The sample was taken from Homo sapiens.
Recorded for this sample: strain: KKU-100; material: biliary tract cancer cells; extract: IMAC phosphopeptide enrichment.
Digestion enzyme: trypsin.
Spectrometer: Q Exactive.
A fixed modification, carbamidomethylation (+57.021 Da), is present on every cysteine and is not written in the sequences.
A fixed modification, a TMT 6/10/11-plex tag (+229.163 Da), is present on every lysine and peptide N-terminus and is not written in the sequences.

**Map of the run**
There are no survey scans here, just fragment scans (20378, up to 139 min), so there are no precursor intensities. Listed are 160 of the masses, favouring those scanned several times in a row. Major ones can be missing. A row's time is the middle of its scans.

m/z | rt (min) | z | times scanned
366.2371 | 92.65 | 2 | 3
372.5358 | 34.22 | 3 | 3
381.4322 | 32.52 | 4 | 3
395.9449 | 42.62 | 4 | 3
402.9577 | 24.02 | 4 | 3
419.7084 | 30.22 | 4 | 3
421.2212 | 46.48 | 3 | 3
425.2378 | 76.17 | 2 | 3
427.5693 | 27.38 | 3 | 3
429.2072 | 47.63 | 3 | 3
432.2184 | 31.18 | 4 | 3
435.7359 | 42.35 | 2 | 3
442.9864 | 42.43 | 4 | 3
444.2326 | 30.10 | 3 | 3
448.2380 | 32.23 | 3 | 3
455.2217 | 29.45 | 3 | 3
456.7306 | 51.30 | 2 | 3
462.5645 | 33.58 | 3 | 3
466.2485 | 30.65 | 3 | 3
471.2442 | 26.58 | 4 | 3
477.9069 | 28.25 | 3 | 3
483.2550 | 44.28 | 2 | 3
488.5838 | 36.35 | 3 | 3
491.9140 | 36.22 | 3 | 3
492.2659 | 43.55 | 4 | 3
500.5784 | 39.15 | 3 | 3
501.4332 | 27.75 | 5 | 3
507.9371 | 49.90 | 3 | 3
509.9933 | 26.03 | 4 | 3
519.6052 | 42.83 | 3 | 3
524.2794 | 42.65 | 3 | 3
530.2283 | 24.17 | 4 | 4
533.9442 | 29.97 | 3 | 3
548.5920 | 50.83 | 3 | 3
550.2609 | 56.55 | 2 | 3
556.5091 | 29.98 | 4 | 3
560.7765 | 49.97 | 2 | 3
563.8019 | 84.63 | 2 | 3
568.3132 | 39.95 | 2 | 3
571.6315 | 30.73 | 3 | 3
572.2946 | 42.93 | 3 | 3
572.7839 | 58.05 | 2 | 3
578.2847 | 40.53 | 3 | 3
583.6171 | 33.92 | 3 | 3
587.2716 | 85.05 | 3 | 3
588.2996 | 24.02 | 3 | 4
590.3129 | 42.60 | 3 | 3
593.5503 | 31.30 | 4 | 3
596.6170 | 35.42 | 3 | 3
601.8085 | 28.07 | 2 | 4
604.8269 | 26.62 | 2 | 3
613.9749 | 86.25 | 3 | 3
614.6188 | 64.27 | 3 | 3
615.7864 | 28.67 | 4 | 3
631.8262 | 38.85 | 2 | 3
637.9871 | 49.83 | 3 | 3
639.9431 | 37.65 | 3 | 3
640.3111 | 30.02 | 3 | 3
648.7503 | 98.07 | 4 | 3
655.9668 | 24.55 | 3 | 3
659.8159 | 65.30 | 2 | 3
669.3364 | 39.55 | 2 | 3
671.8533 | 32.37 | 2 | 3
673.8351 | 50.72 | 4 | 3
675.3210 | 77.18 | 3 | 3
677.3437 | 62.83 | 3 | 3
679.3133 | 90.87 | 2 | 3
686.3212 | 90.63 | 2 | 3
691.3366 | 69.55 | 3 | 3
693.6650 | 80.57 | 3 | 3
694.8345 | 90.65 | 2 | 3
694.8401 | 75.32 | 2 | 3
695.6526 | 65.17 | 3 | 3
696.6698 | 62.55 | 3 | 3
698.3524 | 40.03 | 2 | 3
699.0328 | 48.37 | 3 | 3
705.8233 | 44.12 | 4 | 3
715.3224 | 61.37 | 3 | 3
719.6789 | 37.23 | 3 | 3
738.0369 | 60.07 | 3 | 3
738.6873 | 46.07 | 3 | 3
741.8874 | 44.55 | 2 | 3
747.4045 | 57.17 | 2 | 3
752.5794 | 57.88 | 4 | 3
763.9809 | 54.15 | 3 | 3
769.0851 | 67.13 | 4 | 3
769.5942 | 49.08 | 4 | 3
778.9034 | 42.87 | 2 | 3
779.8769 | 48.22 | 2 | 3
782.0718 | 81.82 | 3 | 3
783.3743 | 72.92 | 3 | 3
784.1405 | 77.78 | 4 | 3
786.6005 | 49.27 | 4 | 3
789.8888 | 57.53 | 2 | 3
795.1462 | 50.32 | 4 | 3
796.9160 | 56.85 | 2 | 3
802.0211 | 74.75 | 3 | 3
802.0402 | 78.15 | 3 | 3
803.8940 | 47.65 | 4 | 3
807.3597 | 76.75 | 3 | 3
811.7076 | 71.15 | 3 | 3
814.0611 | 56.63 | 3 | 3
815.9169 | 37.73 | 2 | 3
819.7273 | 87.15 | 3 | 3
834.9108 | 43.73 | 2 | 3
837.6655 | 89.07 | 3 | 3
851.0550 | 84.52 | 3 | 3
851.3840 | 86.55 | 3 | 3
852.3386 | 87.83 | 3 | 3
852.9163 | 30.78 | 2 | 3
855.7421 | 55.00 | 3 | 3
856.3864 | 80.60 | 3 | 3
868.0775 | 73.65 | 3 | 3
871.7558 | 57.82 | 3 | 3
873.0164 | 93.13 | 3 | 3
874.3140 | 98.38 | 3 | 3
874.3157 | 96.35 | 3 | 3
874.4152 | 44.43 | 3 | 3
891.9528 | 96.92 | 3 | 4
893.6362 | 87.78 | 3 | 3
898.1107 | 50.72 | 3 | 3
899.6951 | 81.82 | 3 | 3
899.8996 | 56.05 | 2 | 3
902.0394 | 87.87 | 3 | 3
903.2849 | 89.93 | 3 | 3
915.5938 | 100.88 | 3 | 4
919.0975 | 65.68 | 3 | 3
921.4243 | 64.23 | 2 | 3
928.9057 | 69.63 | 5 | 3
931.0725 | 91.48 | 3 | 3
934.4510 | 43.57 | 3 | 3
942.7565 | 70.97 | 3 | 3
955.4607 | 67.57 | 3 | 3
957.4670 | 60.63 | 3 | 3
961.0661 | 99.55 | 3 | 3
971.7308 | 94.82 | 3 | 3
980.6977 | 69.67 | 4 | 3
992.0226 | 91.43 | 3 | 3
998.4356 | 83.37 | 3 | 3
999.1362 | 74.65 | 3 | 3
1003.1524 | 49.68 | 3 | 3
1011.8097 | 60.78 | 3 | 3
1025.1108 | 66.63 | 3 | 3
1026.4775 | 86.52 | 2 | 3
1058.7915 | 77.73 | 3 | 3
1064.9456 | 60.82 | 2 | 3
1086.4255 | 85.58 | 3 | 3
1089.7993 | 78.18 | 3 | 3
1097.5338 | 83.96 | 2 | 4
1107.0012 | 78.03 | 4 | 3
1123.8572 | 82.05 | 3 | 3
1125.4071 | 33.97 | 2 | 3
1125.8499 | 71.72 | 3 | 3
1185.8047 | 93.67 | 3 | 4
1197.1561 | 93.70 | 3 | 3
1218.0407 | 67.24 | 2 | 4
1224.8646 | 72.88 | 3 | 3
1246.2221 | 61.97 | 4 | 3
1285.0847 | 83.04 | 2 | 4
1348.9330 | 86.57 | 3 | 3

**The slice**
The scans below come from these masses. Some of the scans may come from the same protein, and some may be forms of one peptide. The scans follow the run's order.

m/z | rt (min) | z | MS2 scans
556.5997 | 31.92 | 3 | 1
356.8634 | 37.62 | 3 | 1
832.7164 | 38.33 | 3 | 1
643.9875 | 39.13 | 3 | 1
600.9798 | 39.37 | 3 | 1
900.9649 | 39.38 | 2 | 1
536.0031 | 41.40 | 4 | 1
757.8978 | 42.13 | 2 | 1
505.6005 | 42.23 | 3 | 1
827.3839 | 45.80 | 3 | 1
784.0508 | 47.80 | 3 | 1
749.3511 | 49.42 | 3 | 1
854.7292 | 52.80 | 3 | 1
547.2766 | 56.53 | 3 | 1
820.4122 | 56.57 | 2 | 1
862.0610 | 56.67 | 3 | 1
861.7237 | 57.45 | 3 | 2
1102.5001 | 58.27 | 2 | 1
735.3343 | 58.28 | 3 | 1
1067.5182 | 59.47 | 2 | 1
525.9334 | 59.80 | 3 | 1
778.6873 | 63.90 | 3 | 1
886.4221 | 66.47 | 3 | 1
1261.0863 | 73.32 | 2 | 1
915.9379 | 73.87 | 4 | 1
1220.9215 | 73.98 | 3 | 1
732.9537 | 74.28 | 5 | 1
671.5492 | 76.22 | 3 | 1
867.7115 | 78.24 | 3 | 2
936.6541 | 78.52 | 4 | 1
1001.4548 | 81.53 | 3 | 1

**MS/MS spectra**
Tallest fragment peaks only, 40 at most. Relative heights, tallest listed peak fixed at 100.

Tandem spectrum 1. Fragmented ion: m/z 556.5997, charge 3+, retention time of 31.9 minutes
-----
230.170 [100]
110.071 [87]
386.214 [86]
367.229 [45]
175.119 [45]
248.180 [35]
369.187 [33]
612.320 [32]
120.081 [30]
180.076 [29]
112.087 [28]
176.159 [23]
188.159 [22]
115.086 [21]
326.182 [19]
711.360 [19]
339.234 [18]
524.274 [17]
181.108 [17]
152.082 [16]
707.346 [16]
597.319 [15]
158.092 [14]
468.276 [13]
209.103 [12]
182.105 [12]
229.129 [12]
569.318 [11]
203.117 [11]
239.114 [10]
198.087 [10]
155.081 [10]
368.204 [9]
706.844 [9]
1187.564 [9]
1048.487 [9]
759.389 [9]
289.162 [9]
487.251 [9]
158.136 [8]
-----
Annotated peaks: y1 175.119 | y3 289.162 | y4 386.214 | b1 367.229 | b2 468.276 | b3 597.319 | b4 711.360 | y1-NH3 158.092 | y4-H2O 368.204 | y4-NH3 369.187 | y6-NH3 612.320 | y7-NH3 759.389 | y9-H3PO4 2+ 487.251 | a1 339.234 | a3 569.318 | int. PG 155.081 | imm. H 110.071 | imm. R-NH3 112.087 | imm. F 120.081 | cleaved tag 230.170
Peptide call: HTENT[Phospho]FSRPGGR
Reliability: 95%

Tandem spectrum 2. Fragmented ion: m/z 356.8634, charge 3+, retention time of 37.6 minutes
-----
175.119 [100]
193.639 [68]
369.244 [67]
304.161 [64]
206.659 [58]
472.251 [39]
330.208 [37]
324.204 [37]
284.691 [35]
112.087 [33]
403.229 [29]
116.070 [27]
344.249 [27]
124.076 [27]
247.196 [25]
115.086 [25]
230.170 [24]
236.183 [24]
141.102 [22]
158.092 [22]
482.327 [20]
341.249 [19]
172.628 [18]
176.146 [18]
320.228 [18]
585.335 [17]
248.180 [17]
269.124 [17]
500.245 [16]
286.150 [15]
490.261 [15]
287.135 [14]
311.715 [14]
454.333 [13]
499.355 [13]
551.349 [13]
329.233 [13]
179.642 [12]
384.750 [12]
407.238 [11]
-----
Annotated peaks: -
Peptide call: unidentified

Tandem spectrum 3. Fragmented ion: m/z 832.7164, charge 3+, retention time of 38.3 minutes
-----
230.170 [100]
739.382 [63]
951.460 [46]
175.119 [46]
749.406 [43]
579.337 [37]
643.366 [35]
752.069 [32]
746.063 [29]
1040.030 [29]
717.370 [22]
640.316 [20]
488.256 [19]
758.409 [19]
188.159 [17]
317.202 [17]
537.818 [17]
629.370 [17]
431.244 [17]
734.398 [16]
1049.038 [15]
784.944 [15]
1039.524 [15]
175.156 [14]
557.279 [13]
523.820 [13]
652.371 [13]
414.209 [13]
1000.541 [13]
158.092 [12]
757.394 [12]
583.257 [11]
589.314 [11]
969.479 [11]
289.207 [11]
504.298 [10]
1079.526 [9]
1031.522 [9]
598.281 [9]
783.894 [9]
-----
Annotated peaks: y1 175.119 | y4 488.256 | b1 317.202 | b2 431.244 | b4 589.314 | b5 717.370 | b6 2+ 537.818 | y1-NH3 158.092 | y5-H3PO4 557.279 | b7-H3PO4 2+ 579.337 | b8-H3PO4 2+ 643.366 | b10-H3PO4 2+ 749.406 | a1 289.207 | a3 504.298 | cleaved tag 230.170
Peptide call: SNTGQKT[Phospho]QPDVM[Oxidation]S[Phospho]QNAR
Reliability: 99%

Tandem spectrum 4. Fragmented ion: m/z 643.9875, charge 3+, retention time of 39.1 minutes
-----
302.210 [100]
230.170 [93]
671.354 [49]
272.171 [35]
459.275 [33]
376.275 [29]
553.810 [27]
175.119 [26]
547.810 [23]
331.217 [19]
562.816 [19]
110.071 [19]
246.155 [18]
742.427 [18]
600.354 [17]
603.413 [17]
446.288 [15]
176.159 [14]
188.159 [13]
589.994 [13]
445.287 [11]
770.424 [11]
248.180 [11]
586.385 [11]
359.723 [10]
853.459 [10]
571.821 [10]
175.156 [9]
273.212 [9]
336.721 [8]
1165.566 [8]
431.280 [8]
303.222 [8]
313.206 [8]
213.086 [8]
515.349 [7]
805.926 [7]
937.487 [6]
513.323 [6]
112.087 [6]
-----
Annotated peaks: y1 376.275 | y3 603.413 | y3 2+ 302.210 | y4 2+ 359.723 | b1 331.217 | b2 459.275 | b4 671.354 | b5 770.424 | y2-NH3 515.349 | y3-NH3 586.385 | b6-CH4SO 853.459 | a1 303.222 | a2 431.280 | a5 742.427 | imm. R-NH3 112.087 | cleaved tag 230.170
Peptide call: TQPDVM[Oxidation]S[Phospho]QN[Deamidated]ARK
Reliability: 90%

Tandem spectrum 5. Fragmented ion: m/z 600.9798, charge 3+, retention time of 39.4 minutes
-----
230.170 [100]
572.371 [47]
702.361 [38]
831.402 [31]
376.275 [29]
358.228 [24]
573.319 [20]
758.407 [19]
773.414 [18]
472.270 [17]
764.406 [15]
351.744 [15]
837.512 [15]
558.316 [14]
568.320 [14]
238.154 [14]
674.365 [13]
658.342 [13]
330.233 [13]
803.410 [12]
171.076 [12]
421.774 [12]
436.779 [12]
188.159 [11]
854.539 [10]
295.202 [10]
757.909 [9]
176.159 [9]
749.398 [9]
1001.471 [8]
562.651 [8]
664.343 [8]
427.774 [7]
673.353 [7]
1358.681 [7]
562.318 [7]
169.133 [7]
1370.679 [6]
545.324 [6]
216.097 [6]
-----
Annotated peaks: y1 376.275 | y3 2+ 295.202 | y4 2+ 351.744 | b1 358.228 | b2 472.270 | b3 573.319 | b4 702.361 | b5 831.402 | y3-NH3 572.371 | y6-H3PO4 2+ 436.779 | b7-H3PO4 1001.471 | b10-H3PO4 2+ 664.343 | a1 330.233 | a3 545.324 | a4 674.365 | a5 803.410 | p-H3PO4 3+ 568.320 | int. NT 216.097 | cleaved tag 230.170
Peptide call: QNTEEST[Phospho]IGRK
Reliability: 55%
Alternatives: QNTEES[Phospho]TIGRK - 40%

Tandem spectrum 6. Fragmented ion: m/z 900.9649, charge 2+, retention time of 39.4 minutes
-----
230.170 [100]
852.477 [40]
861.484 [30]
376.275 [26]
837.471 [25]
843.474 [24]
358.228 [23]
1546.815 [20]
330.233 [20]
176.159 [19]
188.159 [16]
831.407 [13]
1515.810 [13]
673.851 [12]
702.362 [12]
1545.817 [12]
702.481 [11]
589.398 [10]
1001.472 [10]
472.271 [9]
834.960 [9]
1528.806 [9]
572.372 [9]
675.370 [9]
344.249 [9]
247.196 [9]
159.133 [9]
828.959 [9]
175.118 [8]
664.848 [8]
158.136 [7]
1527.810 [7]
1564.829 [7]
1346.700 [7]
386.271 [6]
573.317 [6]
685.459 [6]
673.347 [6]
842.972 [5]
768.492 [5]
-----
Annotated peaks: y1 376.275 | y3 589.398 | y4 702.481 | b1 358.228 | b2 472.271 | b3 573.317 | b4 702.362 | b5 831.407 | y3-NH3 572.372 | y4-NH3 685.459 | b7-H3PO4 1001.472 | a1 330.233 | cleaved tag 230.170
Peptide call: QNTEES[Phospho]TIGRK
Reliability: 55%
Alternatives: QNTEEST[Phospho]IGRK - 40%

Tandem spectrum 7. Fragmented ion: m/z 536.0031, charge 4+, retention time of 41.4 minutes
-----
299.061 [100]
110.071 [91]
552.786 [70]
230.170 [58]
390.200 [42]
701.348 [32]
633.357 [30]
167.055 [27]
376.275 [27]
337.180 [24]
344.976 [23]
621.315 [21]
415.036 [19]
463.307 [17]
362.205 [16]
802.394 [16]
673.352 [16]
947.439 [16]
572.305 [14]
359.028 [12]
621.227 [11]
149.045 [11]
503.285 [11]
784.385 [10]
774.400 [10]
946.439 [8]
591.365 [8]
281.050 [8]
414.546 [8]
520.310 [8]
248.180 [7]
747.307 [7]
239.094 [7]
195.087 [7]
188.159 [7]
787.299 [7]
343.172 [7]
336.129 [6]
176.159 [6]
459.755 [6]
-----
Annotated peaks: y1 376.275 | y3 633.357 | y5 2+ 459.755 | y7 2+ 552.786 | y8 2+ 621.315 | y8 3+ 414.546 | b1 390.200 | b2 503.285 | b3-H3PO4 572.305 | b4-H3PO4 701.348 | b5-H3PO4 802.394 | a1 362.205 | int. HG 195.087 | int. GER 343.172 | imm. H 110.071 | cleaved tag 230.170
Peptide call: CLS[Phospho]ETHGEREPCK
Reliability: 98%

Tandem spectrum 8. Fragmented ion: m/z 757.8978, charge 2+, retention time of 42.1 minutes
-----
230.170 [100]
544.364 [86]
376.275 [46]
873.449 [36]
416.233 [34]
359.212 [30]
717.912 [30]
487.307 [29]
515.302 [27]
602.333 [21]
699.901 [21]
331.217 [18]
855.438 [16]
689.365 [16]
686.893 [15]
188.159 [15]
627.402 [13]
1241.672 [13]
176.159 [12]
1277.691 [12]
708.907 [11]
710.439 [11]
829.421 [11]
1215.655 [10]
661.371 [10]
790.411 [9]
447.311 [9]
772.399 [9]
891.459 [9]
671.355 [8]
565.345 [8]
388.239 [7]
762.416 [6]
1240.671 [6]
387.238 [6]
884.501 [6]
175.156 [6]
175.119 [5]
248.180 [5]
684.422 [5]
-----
Annotated peaks: y1 376.275 | y2 447.311 | y3 544.364 | b1 359.212 | b2 416.233 | b3 515.302 | b4 602.333 | b5 689.365 | b6 790.411 | y4-H3PO4 627.402 | b5-H2O 671.355 | b6-H2O 772.399 | b7-H3PO4 873.449 | a1 331.217 | a2 388.239 | a3 487.307 | a5 661.371 | a6 762.416 | p-H3PO4 2+ 708.907 | cleaved tag 230.170
Peptide call: EGVSSTT[Phospho]PAK
Reliability: 99%

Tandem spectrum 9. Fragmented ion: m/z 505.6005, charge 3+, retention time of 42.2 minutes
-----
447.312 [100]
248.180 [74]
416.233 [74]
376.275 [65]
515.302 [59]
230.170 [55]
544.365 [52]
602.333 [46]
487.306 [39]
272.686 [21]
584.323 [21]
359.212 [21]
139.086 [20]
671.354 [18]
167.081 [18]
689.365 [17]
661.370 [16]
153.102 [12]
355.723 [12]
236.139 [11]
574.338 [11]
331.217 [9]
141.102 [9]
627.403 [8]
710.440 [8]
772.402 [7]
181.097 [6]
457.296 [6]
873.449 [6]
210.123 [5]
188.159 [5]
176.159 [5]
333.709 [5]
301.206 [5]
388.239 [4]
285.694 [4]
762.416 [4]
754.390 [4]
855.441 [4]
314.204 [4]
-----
Same neutral mass as scan 8, at another charge and at about the same time. The peaks in common include that scan's b1, b2, b3, b4, b5, y1, y2 and y3.
Annotated peaks: y1 376.275 | y2 447.312 | y3 544.365 | y3 2+ 272.686 | b1 359.212 | b2 416.233 | b3 515.302 | b4 602.333 | b5 689.365 | y4-H3PO4 627.403 | y4-H3PO4 2+ 314.204 | b4-H2O 584.323 | b5-H2O 671.354 | b6-H2O 772.402 | b7-H3PO4 873.449 | a1 331.217 | a2 388.239 | a3 487.306 | a4 574.338 | a5 661.370 | cleaved tag 230.170
Peptide call: EGVSSTT[Phospho]PAK
Reliability: 90%
Alternatives: EGVSST[Phospho]TPAK - 5%

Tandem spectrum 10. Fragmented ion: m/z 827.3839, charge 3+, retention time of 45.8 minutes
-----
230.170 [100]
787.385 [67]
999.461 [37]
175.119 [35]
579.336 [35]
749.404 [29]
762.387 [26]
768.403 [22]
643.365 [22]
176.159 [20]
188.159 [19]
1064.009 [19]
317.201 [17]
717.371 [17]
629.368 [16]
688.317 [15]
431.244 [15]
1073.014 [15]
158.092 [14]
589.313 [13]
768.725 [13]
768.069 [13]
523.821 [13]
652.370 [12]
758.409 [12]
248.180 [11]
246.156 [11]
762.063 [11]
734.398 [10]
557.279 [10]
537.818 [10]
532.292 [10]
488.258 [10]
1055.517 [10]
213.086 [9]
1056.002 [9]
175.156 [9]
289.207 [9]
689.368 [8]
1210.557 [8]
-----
Compared with scan 3, the neutral mass is about 16.00 Da lighter. Shared peaks include scan 3's b1, b2, b4, b5, b6 2+, y1 and y4.
Annotated peaks: y1 175.119 | y2 246.156 | y4 488.258 | b1 317.201 | b2 431.244 | b3 532.292 | b4 589.313 | b5 717.371 | b6 2+ 537.818 | y1-NH3 158.092 | y5-H3PO4 557.279 | y6-H3PO4 688.317 | y7-H3PO4 787.385 | y9-H3PO4 999.461 | b7-H3PO4 2+ 579.336 | b8-H3PO4 2+ 643.365 | b10-H3PO4 2+ 749.404 | a1 289.207 | int. PD 213.086 | cleaved tag 230.170
Peptide call: SNTGQKT[Phospho]QPDVMS[Phospho]QNAR
Reliability: 99%

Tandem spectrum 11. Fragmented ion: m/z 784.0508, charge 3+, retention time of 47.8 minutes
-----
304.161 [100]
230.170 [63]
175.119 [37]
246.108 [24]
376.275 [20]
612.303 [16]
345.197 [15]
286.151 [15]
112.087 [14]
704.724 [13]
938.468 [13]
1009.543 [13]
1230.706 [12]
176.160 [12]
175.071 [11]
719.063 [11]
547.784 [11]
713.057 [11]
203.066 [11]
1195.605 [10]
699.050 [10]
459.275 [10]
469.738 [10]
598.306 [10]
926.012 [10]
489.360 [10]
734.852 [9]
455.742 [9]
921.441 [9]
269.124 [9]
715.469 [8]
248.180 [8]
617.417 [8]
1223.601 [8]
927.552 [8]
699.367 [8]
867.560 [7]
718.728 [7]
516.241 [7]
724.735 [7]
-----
Annotated peaks: y1 175.119 | y2 304.161 | y4 516.241 | y8 1230.706 | b1 345.197 | y2-H2O 286.151 | int. PFLK 715.469 | int. PFLKPD 927.552 | imm. R-NH3 112.087 | cleaved tag 230.170
Peptide call: DRES[Phospho]RS[Phospho]PFLKPDER
Reliability: 90%

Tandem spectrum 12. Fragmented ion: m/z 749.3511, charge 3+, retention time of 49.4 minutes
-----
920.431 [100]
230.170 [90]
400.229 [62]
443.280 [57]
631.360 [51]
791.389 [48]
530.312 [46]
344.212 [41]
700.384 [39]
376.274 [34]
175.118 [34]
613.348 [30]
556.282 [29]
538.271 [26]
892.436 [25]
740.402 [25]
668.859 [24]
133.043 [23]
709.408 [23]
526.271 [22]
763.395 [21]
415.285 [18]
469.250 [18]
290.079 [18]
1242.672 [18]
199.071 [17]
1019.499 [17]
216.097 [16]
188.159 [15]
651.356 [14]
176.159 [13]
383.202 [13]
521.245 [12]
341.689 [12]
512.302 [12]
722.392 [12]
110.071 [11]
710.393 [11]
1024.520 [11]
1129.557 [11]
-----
Annotated peaks: y1 175.118 | y3 400.229 | b1 344.212 | b2 443.280 | b3 530.312 | b4 631.360 | b5 791.389 | b6 920.431 | b7 1019.499 | y3-NH3 383.202 | y4-H3PO4 469.250 | y5-H3PO4 556.282 | y7-H3PO4 740.402 | y11-H3PO4 1129.557 | b3-H2O 512.302 | b4-H2O 613.348 | a2 415.285 | a5 763.395 | a6 892.436 | int. SQ 216.097 | int. CE 290.079 | imm. C(cam) 133.043 | cleaved tag 230.170
Peptide call: NVSTCEVSSSQAISS[Phospho]PQR
Reliability: 95%

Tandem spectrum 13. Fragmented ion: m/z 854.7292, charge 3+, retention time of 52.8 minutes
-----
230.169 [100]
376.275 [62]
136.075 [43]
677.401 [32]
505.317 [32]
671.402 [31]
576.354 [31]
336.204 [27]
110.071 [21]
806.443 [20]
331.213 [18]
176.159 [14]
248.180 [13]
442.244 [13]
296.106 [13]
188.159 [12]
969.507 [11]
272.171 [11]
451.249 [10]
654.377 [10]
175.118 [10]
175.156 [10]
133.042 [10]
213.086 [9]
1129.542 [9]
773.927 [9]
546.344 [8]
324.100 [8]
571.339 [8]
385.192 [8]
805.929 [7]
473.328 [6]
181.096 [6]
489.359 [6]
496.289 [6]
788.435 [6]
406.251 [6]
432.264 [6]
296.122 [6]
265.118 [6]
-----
Annotated peaks: y1 376.275 | y2 505.317 | y3 576.354 | y4 677.401 | y5 806.443 | y6 969.507 | y7 1129.542 | b1 331.213 | b2 432.264 | b4 2+ 385.192 | y5-H2O 788.435 | b3-NH3 571.339 | b4-H3PO4 671.402 | b4-H3PO4 2+ 336.204 | b6-H3PO4 2+ 442.244 | int. PD 213.086 | int. TY 265.118 | int. YC-CO 296.106 | int. YC 324.100 | imm. C(cam) 133.042 | imm. Y 136.075 | cleaved tag 230.169
Peptide call: TTRT[Phospho]PDTSTYCYETAEK
Reliability: 99%

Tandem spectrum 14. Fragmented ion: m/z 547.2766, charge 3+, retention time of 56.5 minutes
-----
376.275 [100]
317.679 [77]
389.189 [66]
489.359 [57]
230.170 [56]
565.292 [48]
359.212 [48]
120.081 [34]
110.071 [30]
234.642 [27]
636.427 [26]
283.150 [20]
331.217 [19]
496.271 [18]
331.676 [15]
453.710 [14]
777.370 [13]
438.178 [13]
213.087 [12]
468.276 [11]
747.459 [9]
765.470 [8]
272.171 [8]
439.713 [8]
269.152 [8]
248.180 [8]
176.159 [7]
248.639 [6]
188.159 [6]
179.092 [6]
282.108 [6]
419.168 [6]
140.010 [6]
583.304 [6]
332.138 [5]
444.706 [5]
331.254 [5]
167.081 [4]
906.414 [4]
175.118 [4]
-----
Annotated peaks: y1 376.275 | y2 489.359 | y3 636.427 | y4 765.470 | b1 359.212 | b2 496.271 | b2 2+ 248.639 | b3 2+ 332.138 | b5 2+ 438.178 | y4-H2O 747.459 | b3-H3PO4 565.292 | b3-H3PO4 2+ 283.150 | b4-H3PO4 2+ 331.676 | b5-H3PO4 777.370 | b5-H3PO4 2+ 389.189 | b6-H3PO4 906.414 | b6-H3PO4 2+ 453.710 | a1 331.217 | a2 468.276 | int. PD 213.087 | imm. H 110.071 | imm. F 120.081 | cleaved tag 230.170
Peptide call: EHS[Phospho]PDEFIK
Reliability: 99%

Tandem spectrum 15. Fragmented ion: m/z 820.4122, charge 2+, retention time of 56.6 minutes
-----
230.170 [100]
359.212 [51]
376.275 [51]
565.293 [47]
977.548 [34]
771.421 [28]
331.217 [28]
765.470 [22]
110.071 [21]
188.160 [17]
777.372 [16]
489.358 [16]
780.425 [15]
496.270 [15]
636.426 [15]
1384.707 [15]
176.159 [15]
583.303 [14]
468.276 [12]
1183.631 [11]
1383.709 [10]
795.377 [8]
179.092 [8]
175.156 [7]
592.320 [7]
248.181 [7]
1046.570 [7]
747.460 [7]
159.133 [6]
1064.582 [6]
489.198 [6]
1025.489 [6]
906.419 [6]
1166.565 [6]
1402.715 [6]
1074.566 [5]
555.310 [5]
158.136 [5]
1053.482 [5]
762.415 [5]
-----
Same neutral mass as scan 14, in a different charge state and at about the same time. Shared peaks include scan 14's b1, b2, y1, y2, y3 and y4.
Annotated peaks: y1 376.275 | y2 489.358 | y3 636.426 | y4 765.470 | y6 977.548 | b1 359.212 | b2 496.270 | y4-H2O 747.460 | y7-H3PO4 1046.570 | y8-H3PO4 1183.631 | y8-H3PO4 2+ 592.320 | b3-H3PO4 565.293 | b5-H3PO4 777.372 | b6-H3PO4 906.419 | b7-H3PO4 1053.482 | b8-H3PO4 1166.565 | a1 331.217 | a2 468.276 | p-H3PO4 2+ 771.421 | int. PDEF 489.198 | imm. H 110.071 | cleaved tag 230.170
Peptide call: EHS[Phospho]PDEFIK
Reliability: 99%

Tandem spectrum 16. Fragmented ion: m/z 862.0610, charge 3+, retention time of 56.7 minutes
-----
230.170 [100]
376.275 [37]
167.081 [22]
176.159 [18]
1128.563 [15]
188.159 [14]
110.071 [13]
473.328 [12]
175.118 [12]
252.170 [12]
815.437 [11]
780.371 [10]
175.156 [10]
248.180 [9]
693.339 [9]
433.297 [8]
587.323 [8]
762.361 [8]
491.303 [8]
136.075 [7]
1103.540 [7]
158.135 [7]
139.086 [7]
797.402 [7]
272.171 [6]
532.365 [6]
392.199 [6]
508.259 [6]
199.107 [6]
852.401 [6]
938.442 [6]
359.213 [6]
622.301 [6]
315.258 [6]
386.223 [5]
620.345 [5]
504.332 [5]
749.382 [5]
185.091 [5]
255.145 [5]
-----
Annotated peaks: y1 376.275 | y2 491.303 | y3 620.345 | y4 749.382 | b2 508.259 | b3 622.301 | b4 693.339 | b5 780.371 | b7 938.442 | y8-CH4SO 1103.540 | b5-H2O 762.361 | imm. Y 136.075 | cleaved tag 230.170
Peptide call: DYNASASTIS[Phospho]PPSSM[Oxidation]EEDK isolated at M+1
Reliability: 50%
Alternatives: DYNASAST[Phospho]ISPPSSM[Oxidation]EEDK isolated at M+1 - 15%; DYNASASTISPPS[Phospho]SM[Oxidation]EEDK isolated at M+1 - 10%; DYNASASTISPPSS[Phospho]M[Oxidation]EEDK isolated at M+1 - 10%

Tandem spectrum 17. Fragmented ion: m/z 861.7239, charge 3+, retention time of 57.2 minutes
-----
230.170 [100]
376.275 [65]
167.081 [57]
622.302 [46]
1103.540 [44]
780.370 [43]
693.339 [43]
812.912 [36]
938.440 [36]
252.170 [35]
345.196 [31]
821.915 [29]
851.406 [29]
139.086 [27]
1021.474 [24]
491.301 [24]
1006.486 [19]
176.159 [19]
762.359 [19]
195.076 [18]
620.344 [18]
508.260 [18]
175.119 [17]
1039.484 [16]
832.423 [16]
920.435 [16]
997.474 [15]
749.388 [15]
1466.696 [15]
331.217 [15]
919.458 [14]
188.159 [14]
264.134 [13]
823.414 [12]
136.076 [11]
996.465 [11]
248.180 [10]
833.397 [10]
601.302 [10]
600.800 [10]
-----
Annotated peaks: y1 376.275 | y2 491.301 | y3 620.344 | y4 749.388 | b1 345.196 | b2 508.260 | b3 622.302 | b4 693.339 | b5 780.370 | b6 851.406 | b7 938.440 | b8 1039.484 | y5-CH4SO 832.423 | y6-CH4SO 919.458 | y7-CH4SO 1006.486 | y8-CH4SO 1103.540 | b5-H2O 762.359 | b6-H2O 833.397 | b7-H2O 920.435 | b8-H2O 1021.474 | a6 823.414 | imm. Y 136.076 | cleaved tag 230.170
Peptide call: DYNASASTIS[Phospho]PPSSM[Oxidation]EEDK
Reliability: 75%
Alternatives: DYNASASTISPPSS[Phospho]M[Oxidation]EEDK - 15%; DYNASASTISPPS[Phospho]SM[Oxidation]EEDK - 10%

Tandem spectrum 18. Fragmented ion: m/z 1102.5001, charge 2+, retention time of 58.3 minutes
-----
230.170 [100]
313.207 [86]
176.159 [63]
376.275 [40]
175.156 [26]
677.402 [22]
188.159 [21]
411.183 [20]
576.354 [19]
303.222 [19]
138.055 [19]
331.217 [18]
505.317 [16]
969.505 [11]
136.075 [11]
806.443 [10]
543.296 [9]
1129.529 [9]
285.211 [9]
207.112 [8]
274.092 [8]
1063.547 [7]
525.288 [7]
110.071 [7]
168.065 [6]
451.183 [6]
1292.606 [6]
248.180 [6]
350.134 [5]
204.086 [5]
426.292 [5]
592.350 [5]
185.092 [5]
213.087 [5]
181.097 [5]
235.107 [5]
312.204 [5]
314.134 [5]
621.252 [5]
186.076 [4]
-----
Relative to scan 13, the neutral mass is about 358.18 Da lighter. Recurring here: scan 13's y1, y2, y3, y4, y5, y6 and y7.
Annotated peaks: y1 376.275 | y2 505.317 | y3 576.354 | y4 677.402 | y5 806.443 | y6 969.505 | y7 1129.529 | y8 1292.606 | b1 411.183 | b3-H3PO4 525.288 | int. PDT 314.134 | imm. Y 136.075 | cleaved tag 230.170
Peptide call: T[Phospho]PDTSTYCYETAEK
Reliability: 75%
Alternatives: TPDT[Phospho]STYCYETAEK - 15%; TPDTS[Phospho]TYCYETAEK - 5%

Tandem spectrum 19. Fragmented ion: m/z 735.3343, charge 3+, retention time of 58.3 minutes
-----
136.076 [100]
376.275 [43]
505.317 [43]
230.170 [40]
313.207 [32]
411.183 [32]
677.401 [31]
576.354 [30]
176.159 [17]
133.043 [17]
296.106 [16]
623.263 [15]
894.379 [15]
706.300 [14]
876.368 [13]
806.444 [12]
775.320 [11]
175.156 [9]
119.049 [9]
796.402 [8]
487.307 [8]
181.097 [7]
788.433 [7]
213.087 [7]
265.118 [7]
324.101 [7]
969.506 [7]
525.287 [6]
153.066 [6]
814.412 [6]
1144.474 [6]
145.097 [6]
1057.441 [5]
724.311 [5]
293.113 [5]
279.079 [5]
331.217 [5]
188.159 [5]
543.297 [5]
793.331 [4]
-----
Compared with scan 13, this peptide measures about 358.18 Da lighter. The peaks in common include that scan's y1, y2, y3, y4, y5 and y6.
Annotated peaks: y1 376.275 | y2 505.317 | y3 576.354 | y4 677.401 | y5 806.444 | y6 969.506 | b1 411.183 | b3 623.263 | b4 724.311 | y2-H2O 487.307 | y5-H2O 788.433 | b3-H3PO4 525.287 | b4-H2O 706.300 | b5-H2O 793.331 | b6-H3PO4 814.412 | b6-H2O 894.379 | b7-H2O 1057.441 | int. PD 213.087 | int. TY 265.118 | int. YE 293.113 | int. YC-CO 296.106 | int. YC 324.101 | imm. C(cam) 133.043 | imm. Y 136.076 | cleaved tag 230.170
Peptide call: T[Phospho]PDTSTYCYETAEK
Reliability: 99%

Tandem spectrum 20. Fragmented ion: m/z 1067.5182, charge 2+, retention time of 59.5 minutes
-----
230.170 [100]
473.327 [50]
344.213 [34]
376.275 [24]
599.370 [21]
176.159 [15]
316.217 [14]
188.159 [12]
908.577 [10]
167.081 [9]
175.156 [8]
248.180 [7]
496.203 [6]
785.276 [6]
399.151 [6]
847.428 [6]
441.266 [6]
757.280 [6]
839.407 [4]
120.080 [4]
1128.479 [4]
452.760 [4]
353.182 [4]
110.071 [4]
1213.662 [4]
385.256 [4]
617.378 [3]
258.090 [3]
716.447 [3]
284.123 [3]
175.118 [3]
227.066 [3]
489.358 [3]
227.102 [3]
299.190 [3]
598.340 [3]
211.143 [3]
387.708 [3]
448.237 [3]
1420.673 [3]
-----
Annotated peaks: y1 376.275 | y2 473.327 | b1 344.213 | b2 441.266 | b6 839.407 | b8 1128.479 | y4-H3PO4 599.370 | y7-H3PO4 908.577 | a1 316.217 | int. PL 211.143 | int. EP 227.102 | int. PGE 284.123 | int. PGED 399.151 | int. PPGED 496.203 | cleaved tag 230.170
Peptide call: NPPGEDCEPLVGS[Phospho]PK
Reliability: 99%

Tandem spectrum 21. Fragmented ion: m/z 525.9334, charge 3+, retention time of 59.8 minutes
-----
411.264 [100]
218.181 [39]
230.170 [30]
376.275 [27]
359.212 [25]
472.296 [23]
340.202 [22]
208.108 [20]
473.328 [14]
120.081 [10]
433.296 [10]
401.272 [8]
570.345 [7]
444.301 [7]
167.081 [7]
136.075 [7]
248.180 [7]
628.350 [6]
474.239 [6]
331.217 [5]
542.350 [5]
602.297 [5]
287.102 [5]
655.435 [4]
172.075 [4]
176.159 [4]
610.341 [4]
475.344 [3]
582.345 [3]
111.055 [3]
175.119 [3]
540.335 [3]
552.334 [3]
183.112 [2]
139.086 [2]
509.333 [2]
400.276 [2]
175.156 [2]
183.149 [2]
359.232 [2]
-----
Annotated peaks: y1 376.275 | y2 473.328 | b1 359.212 | b2 472.296 | y3-H3PO4 542.350 | y4-H3PO4 655.435 | b4-H3PO4 628.350 | a1 331.217 | a2 444.301 | cleaved tag 230.170
Peptide call: ELSS[Phospho]PIS[Phospho]PK
Reliability: 80%
Alternatives: ELS[Phospho]SPIS[Phospho]PK - 20%

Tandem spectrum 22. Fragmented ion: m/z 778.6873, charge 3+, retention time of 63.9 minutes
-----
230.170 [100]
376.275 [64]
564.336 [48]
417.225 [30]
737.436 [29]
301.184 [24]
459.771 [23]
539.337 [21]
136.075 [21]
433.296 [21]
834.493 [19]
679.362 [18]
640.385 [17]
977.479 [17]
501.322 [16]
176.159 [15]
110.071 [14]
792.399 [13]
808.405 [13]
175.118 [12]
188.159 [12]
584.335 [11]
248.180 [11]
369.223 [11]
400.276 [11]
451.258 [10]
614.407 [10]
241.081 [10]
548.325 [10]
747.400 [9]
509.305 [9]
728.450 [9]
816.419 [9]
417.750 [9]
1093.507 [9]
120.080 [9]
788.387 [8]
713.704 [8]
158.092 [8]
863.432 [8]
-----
Annotated peaks: y1 376.275 | y3 564.336 | y4 679.362 | y5 808.405 | b3 2+ 301.184 | y8-H3PO4 1093.507 | b3-NH3 584.335 | b4-NH3 747.400 | b5-H3PO4 2+ 417.225 | imm. Y 136.075 | cleaved tag 230.170
Peptide call: TNRYS[Phospho]IVS[Phospho]SEEDGMK
Reliability: 55%
Alternatives: TNRYS[Phospho]IVSS[Phospho]EEDGMK - 45%

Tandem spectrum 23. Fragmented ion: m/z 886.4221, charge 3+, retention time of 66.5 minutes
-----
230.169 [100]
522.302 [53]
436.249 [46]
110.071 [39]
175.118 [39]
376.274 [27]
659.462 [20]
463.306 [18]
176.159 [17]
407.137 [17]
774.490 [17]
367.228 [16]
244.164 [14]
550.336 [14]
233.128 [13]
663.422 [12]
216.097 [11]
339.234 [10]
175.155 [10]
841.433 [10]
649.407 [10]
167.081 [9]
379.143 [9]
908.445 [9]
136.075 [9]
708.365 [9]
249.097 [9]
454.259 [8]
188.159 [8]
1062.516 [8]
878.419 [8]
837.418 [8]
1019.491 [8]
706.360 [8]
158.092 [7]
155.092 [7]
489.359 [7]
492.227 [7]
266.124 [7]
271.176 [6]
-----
Annotated peaks: y1 175.118 | y4 522.302 | y6 708.365 | y8 908.445 | y13 2+ 841.433 | y17 2+ 1062.516 | b1 367.228 | y1-NH3 158.092 | y2-NH3 271.176 | b2-H3PO4 436.249 | b6-H3PO4 878.419 | b15-H3PO4 2+ 1019.491 | a1 339.234 | imm. H 110.071 | imm. Y 136.075 | cleaved tag 230.169
Peptide call: HS[Phospho]PTEDEESAKAEADAYIR
Reliability: 70%
Alternatives: HSPT[Phospho]EDEESAKAEADAYIR - 15%

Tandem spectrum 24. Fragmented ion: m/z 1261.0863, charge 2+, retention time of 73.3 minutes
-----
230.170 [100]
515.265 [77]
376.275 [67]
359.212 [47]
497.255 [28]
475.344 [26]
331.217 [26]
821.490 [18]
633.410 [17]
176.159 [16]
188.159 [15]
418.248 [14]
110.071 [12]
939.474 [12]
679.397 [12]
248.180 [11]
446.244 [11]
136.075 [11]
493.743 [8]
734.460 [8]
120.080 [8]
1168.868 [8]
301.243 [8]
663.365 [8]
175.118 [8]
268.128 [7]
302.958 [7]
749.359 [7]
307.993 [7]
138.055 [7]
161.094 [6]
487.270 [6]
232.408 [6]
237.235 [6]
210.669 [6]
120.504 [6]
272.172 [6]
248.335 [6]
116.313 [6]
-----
Annotated peaks: y1 376.275 | y2 475.344 | y4 633.410 | y5 734.460 | y6 821.490 | b1 359.212 | b2 446.244 | b3-H3PO4 515.265 | a1 331.217 | a2 418.248 | imm. F 120.080 | imm. Y 136.075 | cleaved tag 230.170
Peptide call: ESS[Phospho]PLYS[Phospho]PTFSDSTSAVK
Reliability: 40%
Alternatives: ESS[Phospho]PLYSPTFS[Phospho]DSTSAVK - 20%; ESS[Phospho]PLY[Phospho]SPTFSDSTSAVK - 10%; ESS[Phospho]PLYSPT[Phospho]FSDSTSAVK - 10%

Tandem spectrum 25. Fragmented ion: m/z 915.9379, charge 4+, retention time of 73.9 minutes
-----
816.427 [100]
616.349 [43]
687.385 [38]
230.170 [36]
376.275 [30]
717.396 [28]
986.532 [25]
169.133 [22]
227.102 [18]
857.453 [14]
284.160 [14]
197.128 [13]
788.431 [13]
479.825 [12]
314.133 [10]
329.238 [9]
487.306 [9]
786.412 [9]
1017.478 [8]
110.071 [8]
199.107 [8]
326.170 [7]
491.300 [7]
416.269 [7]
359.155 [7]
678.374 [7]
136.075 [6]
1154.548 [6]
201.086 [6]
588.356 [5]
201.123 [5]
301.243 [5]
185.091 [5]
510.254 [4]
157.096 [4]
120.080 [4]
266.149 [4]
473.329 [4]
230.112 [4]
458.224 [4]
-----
Annotated peaks: y1 376.275 | y2 491.300 | y4 717.396 | b1 329.238 | b2 416.269 | b3 487.306 | b4 616.349 | b5 687.385 | b6 816.427 | b8 986.532 | y5-H3PO4 786.412 | y6-H3PO4 857.453 | y7-H3PO4 1017.478 | y8-H3PO4 1154.548 | a1 301.243 | a4 588.356 | a6 788.431 | int. SP-CO 157.096 | int. PV-CO 169.133 | int. SP 185.091 | int. PV 197.128 | int. PE-CO 199.107 | int. AE 201.086 | int. VT 201.123 | int. PE 227.102 | int. TQ 230.112 | int. PVS-H2O 266.149 | int. PVS 284.160 | int. SPE 314.133 | int. PEV 326.170 | int. TQE 359.155 | int. EVTQ 458.224 | int. PVSPE 510.254 | imm. H 110.071 | cleaved tag 230.170
Peptide call: VSAEAEVAPVSPEVTQEVVEEHCAS[Phospho]PEDK
Reliability: 99%

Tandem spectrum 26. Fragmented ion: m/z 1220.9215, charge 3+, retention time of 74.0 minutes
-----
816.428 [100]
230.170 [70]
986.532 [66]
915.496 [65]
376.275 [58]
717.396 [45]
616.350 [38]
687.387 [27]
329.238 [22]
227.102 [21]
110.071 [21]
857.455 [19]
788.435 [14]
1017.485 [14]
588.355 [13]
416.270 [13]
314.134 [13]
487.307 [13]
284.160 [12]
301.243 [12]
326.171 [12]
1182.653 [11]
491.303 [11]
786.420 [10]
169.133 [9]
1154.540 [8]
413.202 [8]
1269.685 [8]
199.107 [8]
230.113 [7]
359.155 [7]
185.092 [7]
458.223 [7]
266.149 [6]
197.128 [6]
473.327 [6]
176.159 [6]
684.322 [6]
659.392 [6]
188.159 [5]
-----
Same neutral mass as scan 25, at another charge and at about the same time. Shared peaks include scan 25's b3, b4, b5, b6, b8, y1, y2 and y4.
Annotated peaks: y1 376.275 | y2 491.303 | y4 717.396 | b1 329.238 | b2 416.270 | b3 487.307 | b4 616.350 | b5 687.387 | b6 816.428 | b7 915.496 | b8 986.532 | b10 1182.653 | b11 1269.685 | y5-H3PO4 786.420 | y6-H3PO4 857.455 | y7-H3PO4 1017.485 | y8-H3PO4 1154.540 | a1 301.243 | a4 588.355 | a5 659.392 | a6 788.435 | int. PV-CO 169.133 | int. SP 185.092 | int. PV 197.128 | int. PE-CO 199.107 | int. PE 227.102 | int. TQ 230.113 | int. PVS-H2O 266.149 | int. PVS 284.160 | int. SPE 314.134 | int. PEV 326.171 | int. TQE 359.155 | int. VSPE 413.202 | int. EVTQ 458.223 | int. PEVTQE 684.322 | imm. H 110.071 | cleaved tag 230.170
Peptide call: VSAEAEVAPVSPEVTQEVVEEHCAS[Phospho]PEDK
Reliability: 99%

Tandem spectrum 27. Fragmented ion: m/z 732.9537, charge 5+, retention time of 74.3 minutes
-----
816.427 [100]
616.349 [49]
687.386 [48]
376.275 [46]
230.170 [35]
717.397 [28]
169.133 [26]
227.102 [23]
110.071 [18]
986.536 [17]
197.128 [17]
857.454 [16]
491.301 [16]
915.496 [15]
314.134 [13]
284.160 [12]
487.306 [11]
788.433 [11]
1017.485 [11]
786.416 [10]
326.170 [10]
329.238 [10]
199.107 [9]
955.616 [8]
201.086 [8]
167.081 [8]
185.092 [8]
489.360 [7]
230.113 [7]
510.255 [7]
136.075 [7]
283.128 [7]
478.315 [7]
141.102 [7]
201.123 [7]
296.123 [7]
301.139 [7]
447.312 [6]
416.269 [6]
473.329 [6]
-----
The same neutral mass as scan 25, at another charge and at about the same time. Recurring here: that scan's b3, b4, b5, b6, b8, y1, y2 and y4.
Annotated peaks: y1 376.275 | y2 491.301 | y4 717.397 | b1 329.238 | b2 416.269 | b3 487.306 | b4 616.349 | b5 687.386 | b6 816.427 | b7 915.496 | b8 986.536 | y5-H3PO4 786.416 | y6-H3PO4 857.454 | y7-H3PO4 1017.485 | a6 788.433 | int. SP-H2O 167.081 | int. PV-CO 169.133 | int. SP 185.092 | int. PV 197.128 | int. PE-CO 199.107 | int. AE 201.086 | int. VT 201.123 | int. PE 227.102 | int. TQ 230.113 | int. PVS 284.160 | int. SPE-H2O 296.123 | int. SPE 314.134 | int. PEV 326.170 | int. PVSPE 510.255 | imm. H 110.071 | cleaved tag 230.170
Peptide call: VSAEAEVAPVSPEVTQEVVEEHCAS[Phospho]PEDK
Reliability: 99%

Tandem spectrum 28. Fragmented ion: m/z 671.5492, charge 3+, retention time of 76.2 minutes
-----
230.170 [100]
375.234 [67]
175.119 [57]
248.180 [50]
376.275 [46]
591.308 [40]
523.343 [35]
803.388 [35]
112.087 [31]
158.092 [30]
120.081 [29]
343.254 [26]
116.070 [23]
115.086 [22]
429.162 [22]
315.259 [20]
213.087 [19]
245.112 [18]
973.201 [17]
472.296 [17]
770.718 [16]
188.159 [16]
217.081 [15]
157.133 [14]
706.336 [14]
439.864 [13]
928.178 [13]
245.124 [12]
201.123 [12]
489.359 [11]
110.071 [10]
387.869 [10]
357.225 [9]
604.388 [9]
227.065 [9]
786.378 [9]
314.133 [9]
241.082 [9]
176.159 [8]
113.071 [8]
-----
Annotated peaks: -
Peptide call: not identified

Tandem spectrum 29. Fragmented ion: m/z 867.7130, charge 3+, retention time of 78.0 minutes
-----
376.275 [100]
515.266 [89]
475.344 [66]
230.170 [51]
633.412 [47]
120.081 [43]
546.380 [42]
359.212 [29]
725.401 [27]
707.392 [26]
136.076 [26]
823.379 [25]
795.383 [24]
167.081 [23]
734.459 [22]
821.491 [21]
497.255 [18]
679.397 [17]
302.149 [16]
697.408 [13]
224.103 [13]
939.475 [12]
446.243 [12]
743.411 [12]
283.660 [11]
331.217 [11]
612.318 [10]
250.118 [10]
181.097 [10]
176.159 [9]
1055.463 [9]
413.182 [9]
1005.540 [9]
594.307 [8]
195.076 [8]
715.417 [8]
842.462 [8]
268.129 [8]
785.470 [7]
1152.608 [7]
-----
Annotated peaks: y1 376.275 | y2 475.344 | y3 546.380 | y4 633.412 | y5 734.459 | y6 821.491 | b1 359.212 | b2 446.243 | b5 823.379 | y8-H3PO4 1005.540 | y9-H3PO4 1152.608 | b3-H3PO4 515.266 | b4-H3PO4 612.318 | b5-H3PO4 725.401 | b7-H3PO4 1055.463 | a1 331.217 | a5 795.383 | imm. F 120.081 | imm. Y 136.076 | cleaved tag 230.170
Peptide call: ESS[Phospho]PLYS[Phospho]PTFS[Phospho]DSTSAVK
Reliability: 85%
Alternatives: ESS[Phospho]PLY[Phospho]SPTFS[Phospho]DSTSAVK - 5%

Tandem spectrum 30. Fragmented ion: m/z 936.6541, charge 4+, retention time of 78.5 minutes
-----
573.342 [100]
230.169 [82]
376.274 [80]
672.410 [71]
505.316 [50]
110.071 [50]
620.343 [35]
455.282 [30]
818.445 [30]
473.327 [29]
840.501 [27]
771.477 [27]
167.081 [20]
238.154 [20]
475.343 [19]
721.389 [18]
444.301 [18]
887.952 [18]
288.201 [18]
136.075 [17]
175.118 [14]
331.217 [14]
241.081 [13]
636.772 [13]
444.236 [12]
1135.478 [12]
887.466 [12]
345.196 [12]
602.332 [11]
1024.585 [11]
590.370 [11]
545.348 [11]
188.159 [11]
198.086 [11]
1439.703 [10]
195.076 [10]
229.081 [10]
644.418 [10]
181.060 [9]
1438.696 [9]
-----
Annotated peaks: y1 376.274 | y2 505.316 | y3 620.343 | y4 721.389 | y5 818.445 | b1 331.217 | b2 444.301 | b3 573.342 | b4 672.410 | b5 771.477 | y3-H2O 602.332 | y6-H3PO4 887.466 | y6-H3PO4 2+ 444.236 | y10-H3PO4 1438.696 | b6-H3PO4 840.501 | b8-H3PO4 1024.585 | a3 545.348 | a4 644.418 | imm. H 110.071 | imm. Y 136.075 | cleaved tag 230.169 | y10-H3PO4 iso1 1439.703
Peptide call: TLEVVS[Phospho]PSQS[Phospho]VT[Phospho]GSAGHTPYYQS[Phospho]PTDEK
Reliability: 75%
Alternatives: TLEVVS[Phospho]PS[Phospho]QS[Phospho]VTGSAGHTPYYQS[Phospho]PTDEK - 15%; TLEVVS[Phospho]PS[Phospho]QSVT[Phospho]GSAGHTPYYQS[Phospho]PTDEK - 10%

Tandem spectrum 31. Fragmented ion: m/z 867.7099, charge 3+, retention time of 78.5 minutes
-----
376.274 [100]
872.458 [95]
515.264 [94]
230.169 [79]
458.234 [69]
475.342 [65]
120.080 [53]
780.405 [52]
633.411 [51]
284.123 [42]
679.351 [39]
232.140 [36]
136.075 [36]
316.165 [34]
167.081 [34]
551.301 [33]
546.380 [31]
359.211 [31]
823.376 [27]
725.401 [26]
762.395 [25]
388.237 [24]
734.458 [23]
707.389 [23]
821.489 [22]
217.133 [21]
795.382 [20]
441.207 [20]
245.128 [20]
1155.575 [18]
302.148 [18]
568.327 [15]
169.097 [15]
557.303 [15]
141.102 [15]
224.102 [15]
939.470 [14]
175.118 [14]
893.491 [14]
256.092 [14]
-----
Annotated peaks: y1 376.274 | y2 475.342 | y3 546.380 | y4 633.411 | y5 734.458 | y6 821.489 | b1 359.211 | b5 823.376 | b3-H3PO4 515.264 | b5-H3PO4 725.401 | a5 795.382 | imm. F 120.080 | imm. Y 136.075 | cleaved tag 230.169
Peptide call: ESS[Phospho]PLYS[Phospho]PTFS[Phospho]DSTSAVK
Reliability: 45%
Alternatives: ESS[Phospho]PLYS[Phospho]PT[Phospho]FSDSTSAVK - 15%; ESS[Phospho]PLY[Phospho]S[Phospho]PTFSDSTSAVK - 10%; ES[Phospho]SPLYS[Phospho]PTFS[Phospho]DSTSAVK - 5%

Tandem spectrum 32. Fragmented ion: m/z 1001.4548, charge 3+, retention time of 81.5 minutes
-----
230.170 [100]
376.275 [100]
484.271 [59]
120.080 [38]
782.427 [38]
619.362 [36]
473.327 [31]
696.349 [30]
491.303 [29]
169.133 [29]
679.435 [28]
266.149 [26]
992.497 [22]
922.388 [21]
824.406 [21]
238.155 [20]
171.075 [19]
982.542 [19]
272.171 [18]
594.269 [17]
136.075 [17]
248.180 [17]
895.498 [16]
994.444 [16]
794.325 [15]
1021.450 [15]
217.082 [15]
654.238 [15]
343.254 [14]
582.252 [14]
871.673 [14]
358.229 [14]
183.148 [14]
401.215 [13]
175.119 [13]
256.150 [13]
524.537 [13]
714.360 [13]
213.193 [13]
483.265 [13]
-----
Annotated peaks: y1 376.275 | y2 491.303 | y3 619.362 | y4 782.427 | y5 895.498 | y6 982.542 | b1 358.229 | b3 582.252 | b5 794.325 | b6 922.388 | b7 1021.450 | y6-NH3 2+ 483.265 | b3-H3PO4 484.271 | b5-H3PO4 696.349 | b6-H3PO4 824.406 | int. SE 217.082 | imm. Y 136.075 | cleaved tag 230.170
Peptide call: QGS[Phospho]PDQVS[Phospho]PVSEMTSTSLYQDK
Reliability: 95%

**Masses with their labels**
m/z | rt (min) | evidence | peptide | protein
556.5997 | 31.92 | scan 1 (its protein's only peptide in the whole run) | HTENT[Phospho]FSRPGGR | CALD1 (rests on one peptide)
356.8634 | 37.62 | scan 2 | unknown | -
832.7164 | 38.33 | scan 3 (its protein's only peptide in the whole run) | SNTGQKT[Phospho]QPDVM[Oxidation]S[Phospho]QNAR | SMG1 (rests on one peptide)
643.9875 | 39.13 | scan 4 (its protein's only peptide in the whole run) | TQPDVM[Oxidation]S[Phospho]QN[Deamidated]ARK | SMG1 (rests on one peptide)
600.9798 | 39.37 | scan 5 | QNTEEST[Phospho]IGRK (site uncertain) | SLC39A10
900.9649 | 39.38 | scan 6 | QNTEES[Phospho]TIGRK (site uncertain) | SLC39A10
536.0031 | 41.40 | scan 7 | CLS[Phospho]ETHGEREPCK | CBX4
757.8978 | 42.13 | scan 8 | EGVSSTT[Phospho]PAK | SCAF1
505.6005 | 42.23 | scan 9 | EGVSSTT[Phospho]PAK (site uncertain) | SCAF1
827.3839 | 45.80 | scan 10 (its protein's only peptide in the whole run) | SNTGQKT[Phospho]QPDVMS[Phospho]QNAR | SMG1 (rests on one peptide)
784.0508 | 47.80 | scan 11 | DRES[Phospho]RS[Phospho]PFLKPDER | SCAF1
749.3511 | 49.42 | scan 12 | NVSTCEVSSSQAISS[Phospho]PQR | HIPK2
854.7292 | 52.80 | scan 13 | TTRT[Phospho]PDTSTYCYETAEK | MAP1B
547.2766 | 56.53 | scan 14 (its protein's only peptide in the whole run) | EHS[Phospho]PDEFIK | NMI (rests on one peptide)
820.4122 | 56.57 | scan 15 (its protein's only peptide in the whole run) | EHS[Phospho]PDEFIK | NMI (rests on one peptide)
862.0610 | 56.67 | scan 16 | DYNASASTIS[Phospho]PPSSM[Oxidation]EEDK isolated at M+1 (site uncertain) | MAP1B
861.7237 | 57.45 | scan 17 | DYNASASTIS[Phospho]PPSSM[Oxidation]EEDK (site uncertain) | MAP1B
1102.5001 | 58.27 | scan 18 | T[Phospho]PDTSTYCYETAEK (site uncertain) | MAP1B
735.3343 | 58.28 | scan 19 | T[Phospho]PDTSTYCYETAEK | MAP1B
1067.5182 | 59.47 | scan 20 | NPPGEDCEPLVGS[Phospho]PK | TNFRSF11A
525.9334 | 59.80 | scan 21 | ELSS[Phospho]PIS[Phospho]PK (site uncertain) | MAP1A
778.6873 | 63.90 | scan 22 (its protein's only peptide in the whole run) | TNRYS[Phospho]IVS[Phospho]SEEDGMK (site uncertain) | KCNJ2 (rests on one peptide)
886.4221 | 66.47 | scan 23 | HS[Phospho]PTEDEESAKAEADAYIR (site uncertain) | MAP1B
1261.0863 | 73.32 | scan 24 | ESS[Phospho]PLYS[Phospho]PTFSDSTSAVK (only a guess) | MAP1B, if the peptide is right
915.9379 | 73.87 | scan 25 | VSAEAEVAPVSPEVTQEVVEEHCAS[Phospho]PEDK | MAP1B
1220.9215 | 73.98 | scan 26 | VSAEAEVAPVSPEVTQEVVEEHCAS[Phospho]PEDK | MAP1B
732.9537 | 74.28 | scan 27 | VSAEAEVAPVSPEVTQEVVEEHCAS[Phospho]PEDK | MAP1B
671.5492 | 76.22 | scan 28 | unknown | -
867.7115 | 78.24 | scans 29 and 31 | ESS[Phospho]PLYS[Phospho]PTFS[Phospho]DSTSAVK (site uncertain) | MAP1B
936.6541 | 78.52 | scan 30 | TLEVVS[Phospho]PSQS[Phospho]VT[Phospho]GSAGHTPYYQS[Phospho]PTDEK (site uncertain) | MAP1B
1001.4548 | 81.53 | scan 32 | QGS[Phospho]PDQVS[Phospho]PVSEMTSTSLYQDK | MAP1B

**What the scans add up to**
- Scans 3, 4 and 10: 2 peptides of Serine/threonine-protein kinase SMG1 (SMG1, Q96Q15). These scans cover residues 3544-3561 of its 3661 residues.
- Scans 8, 9 and 11: 2 peptides of Splicing factor, arginine/serine-rich 19 (SCAF1, Q9H7N4). These scans cover residues 843-852 and 869-882 of its 1312 residues.
- Scans 13, 16, 17, 18, 19, 23, 25, 26, 27, 29, 30 and 32: 8 peptides of Microtubule-associated protein 1B (MAP1B, P46821). These scans cover residues 969-987, 1199-1217, 1288-1344, 1436-1457, 1791-1808 and 2031-2047 of its 2468 residues. Scans 24 and 31 may belong here too.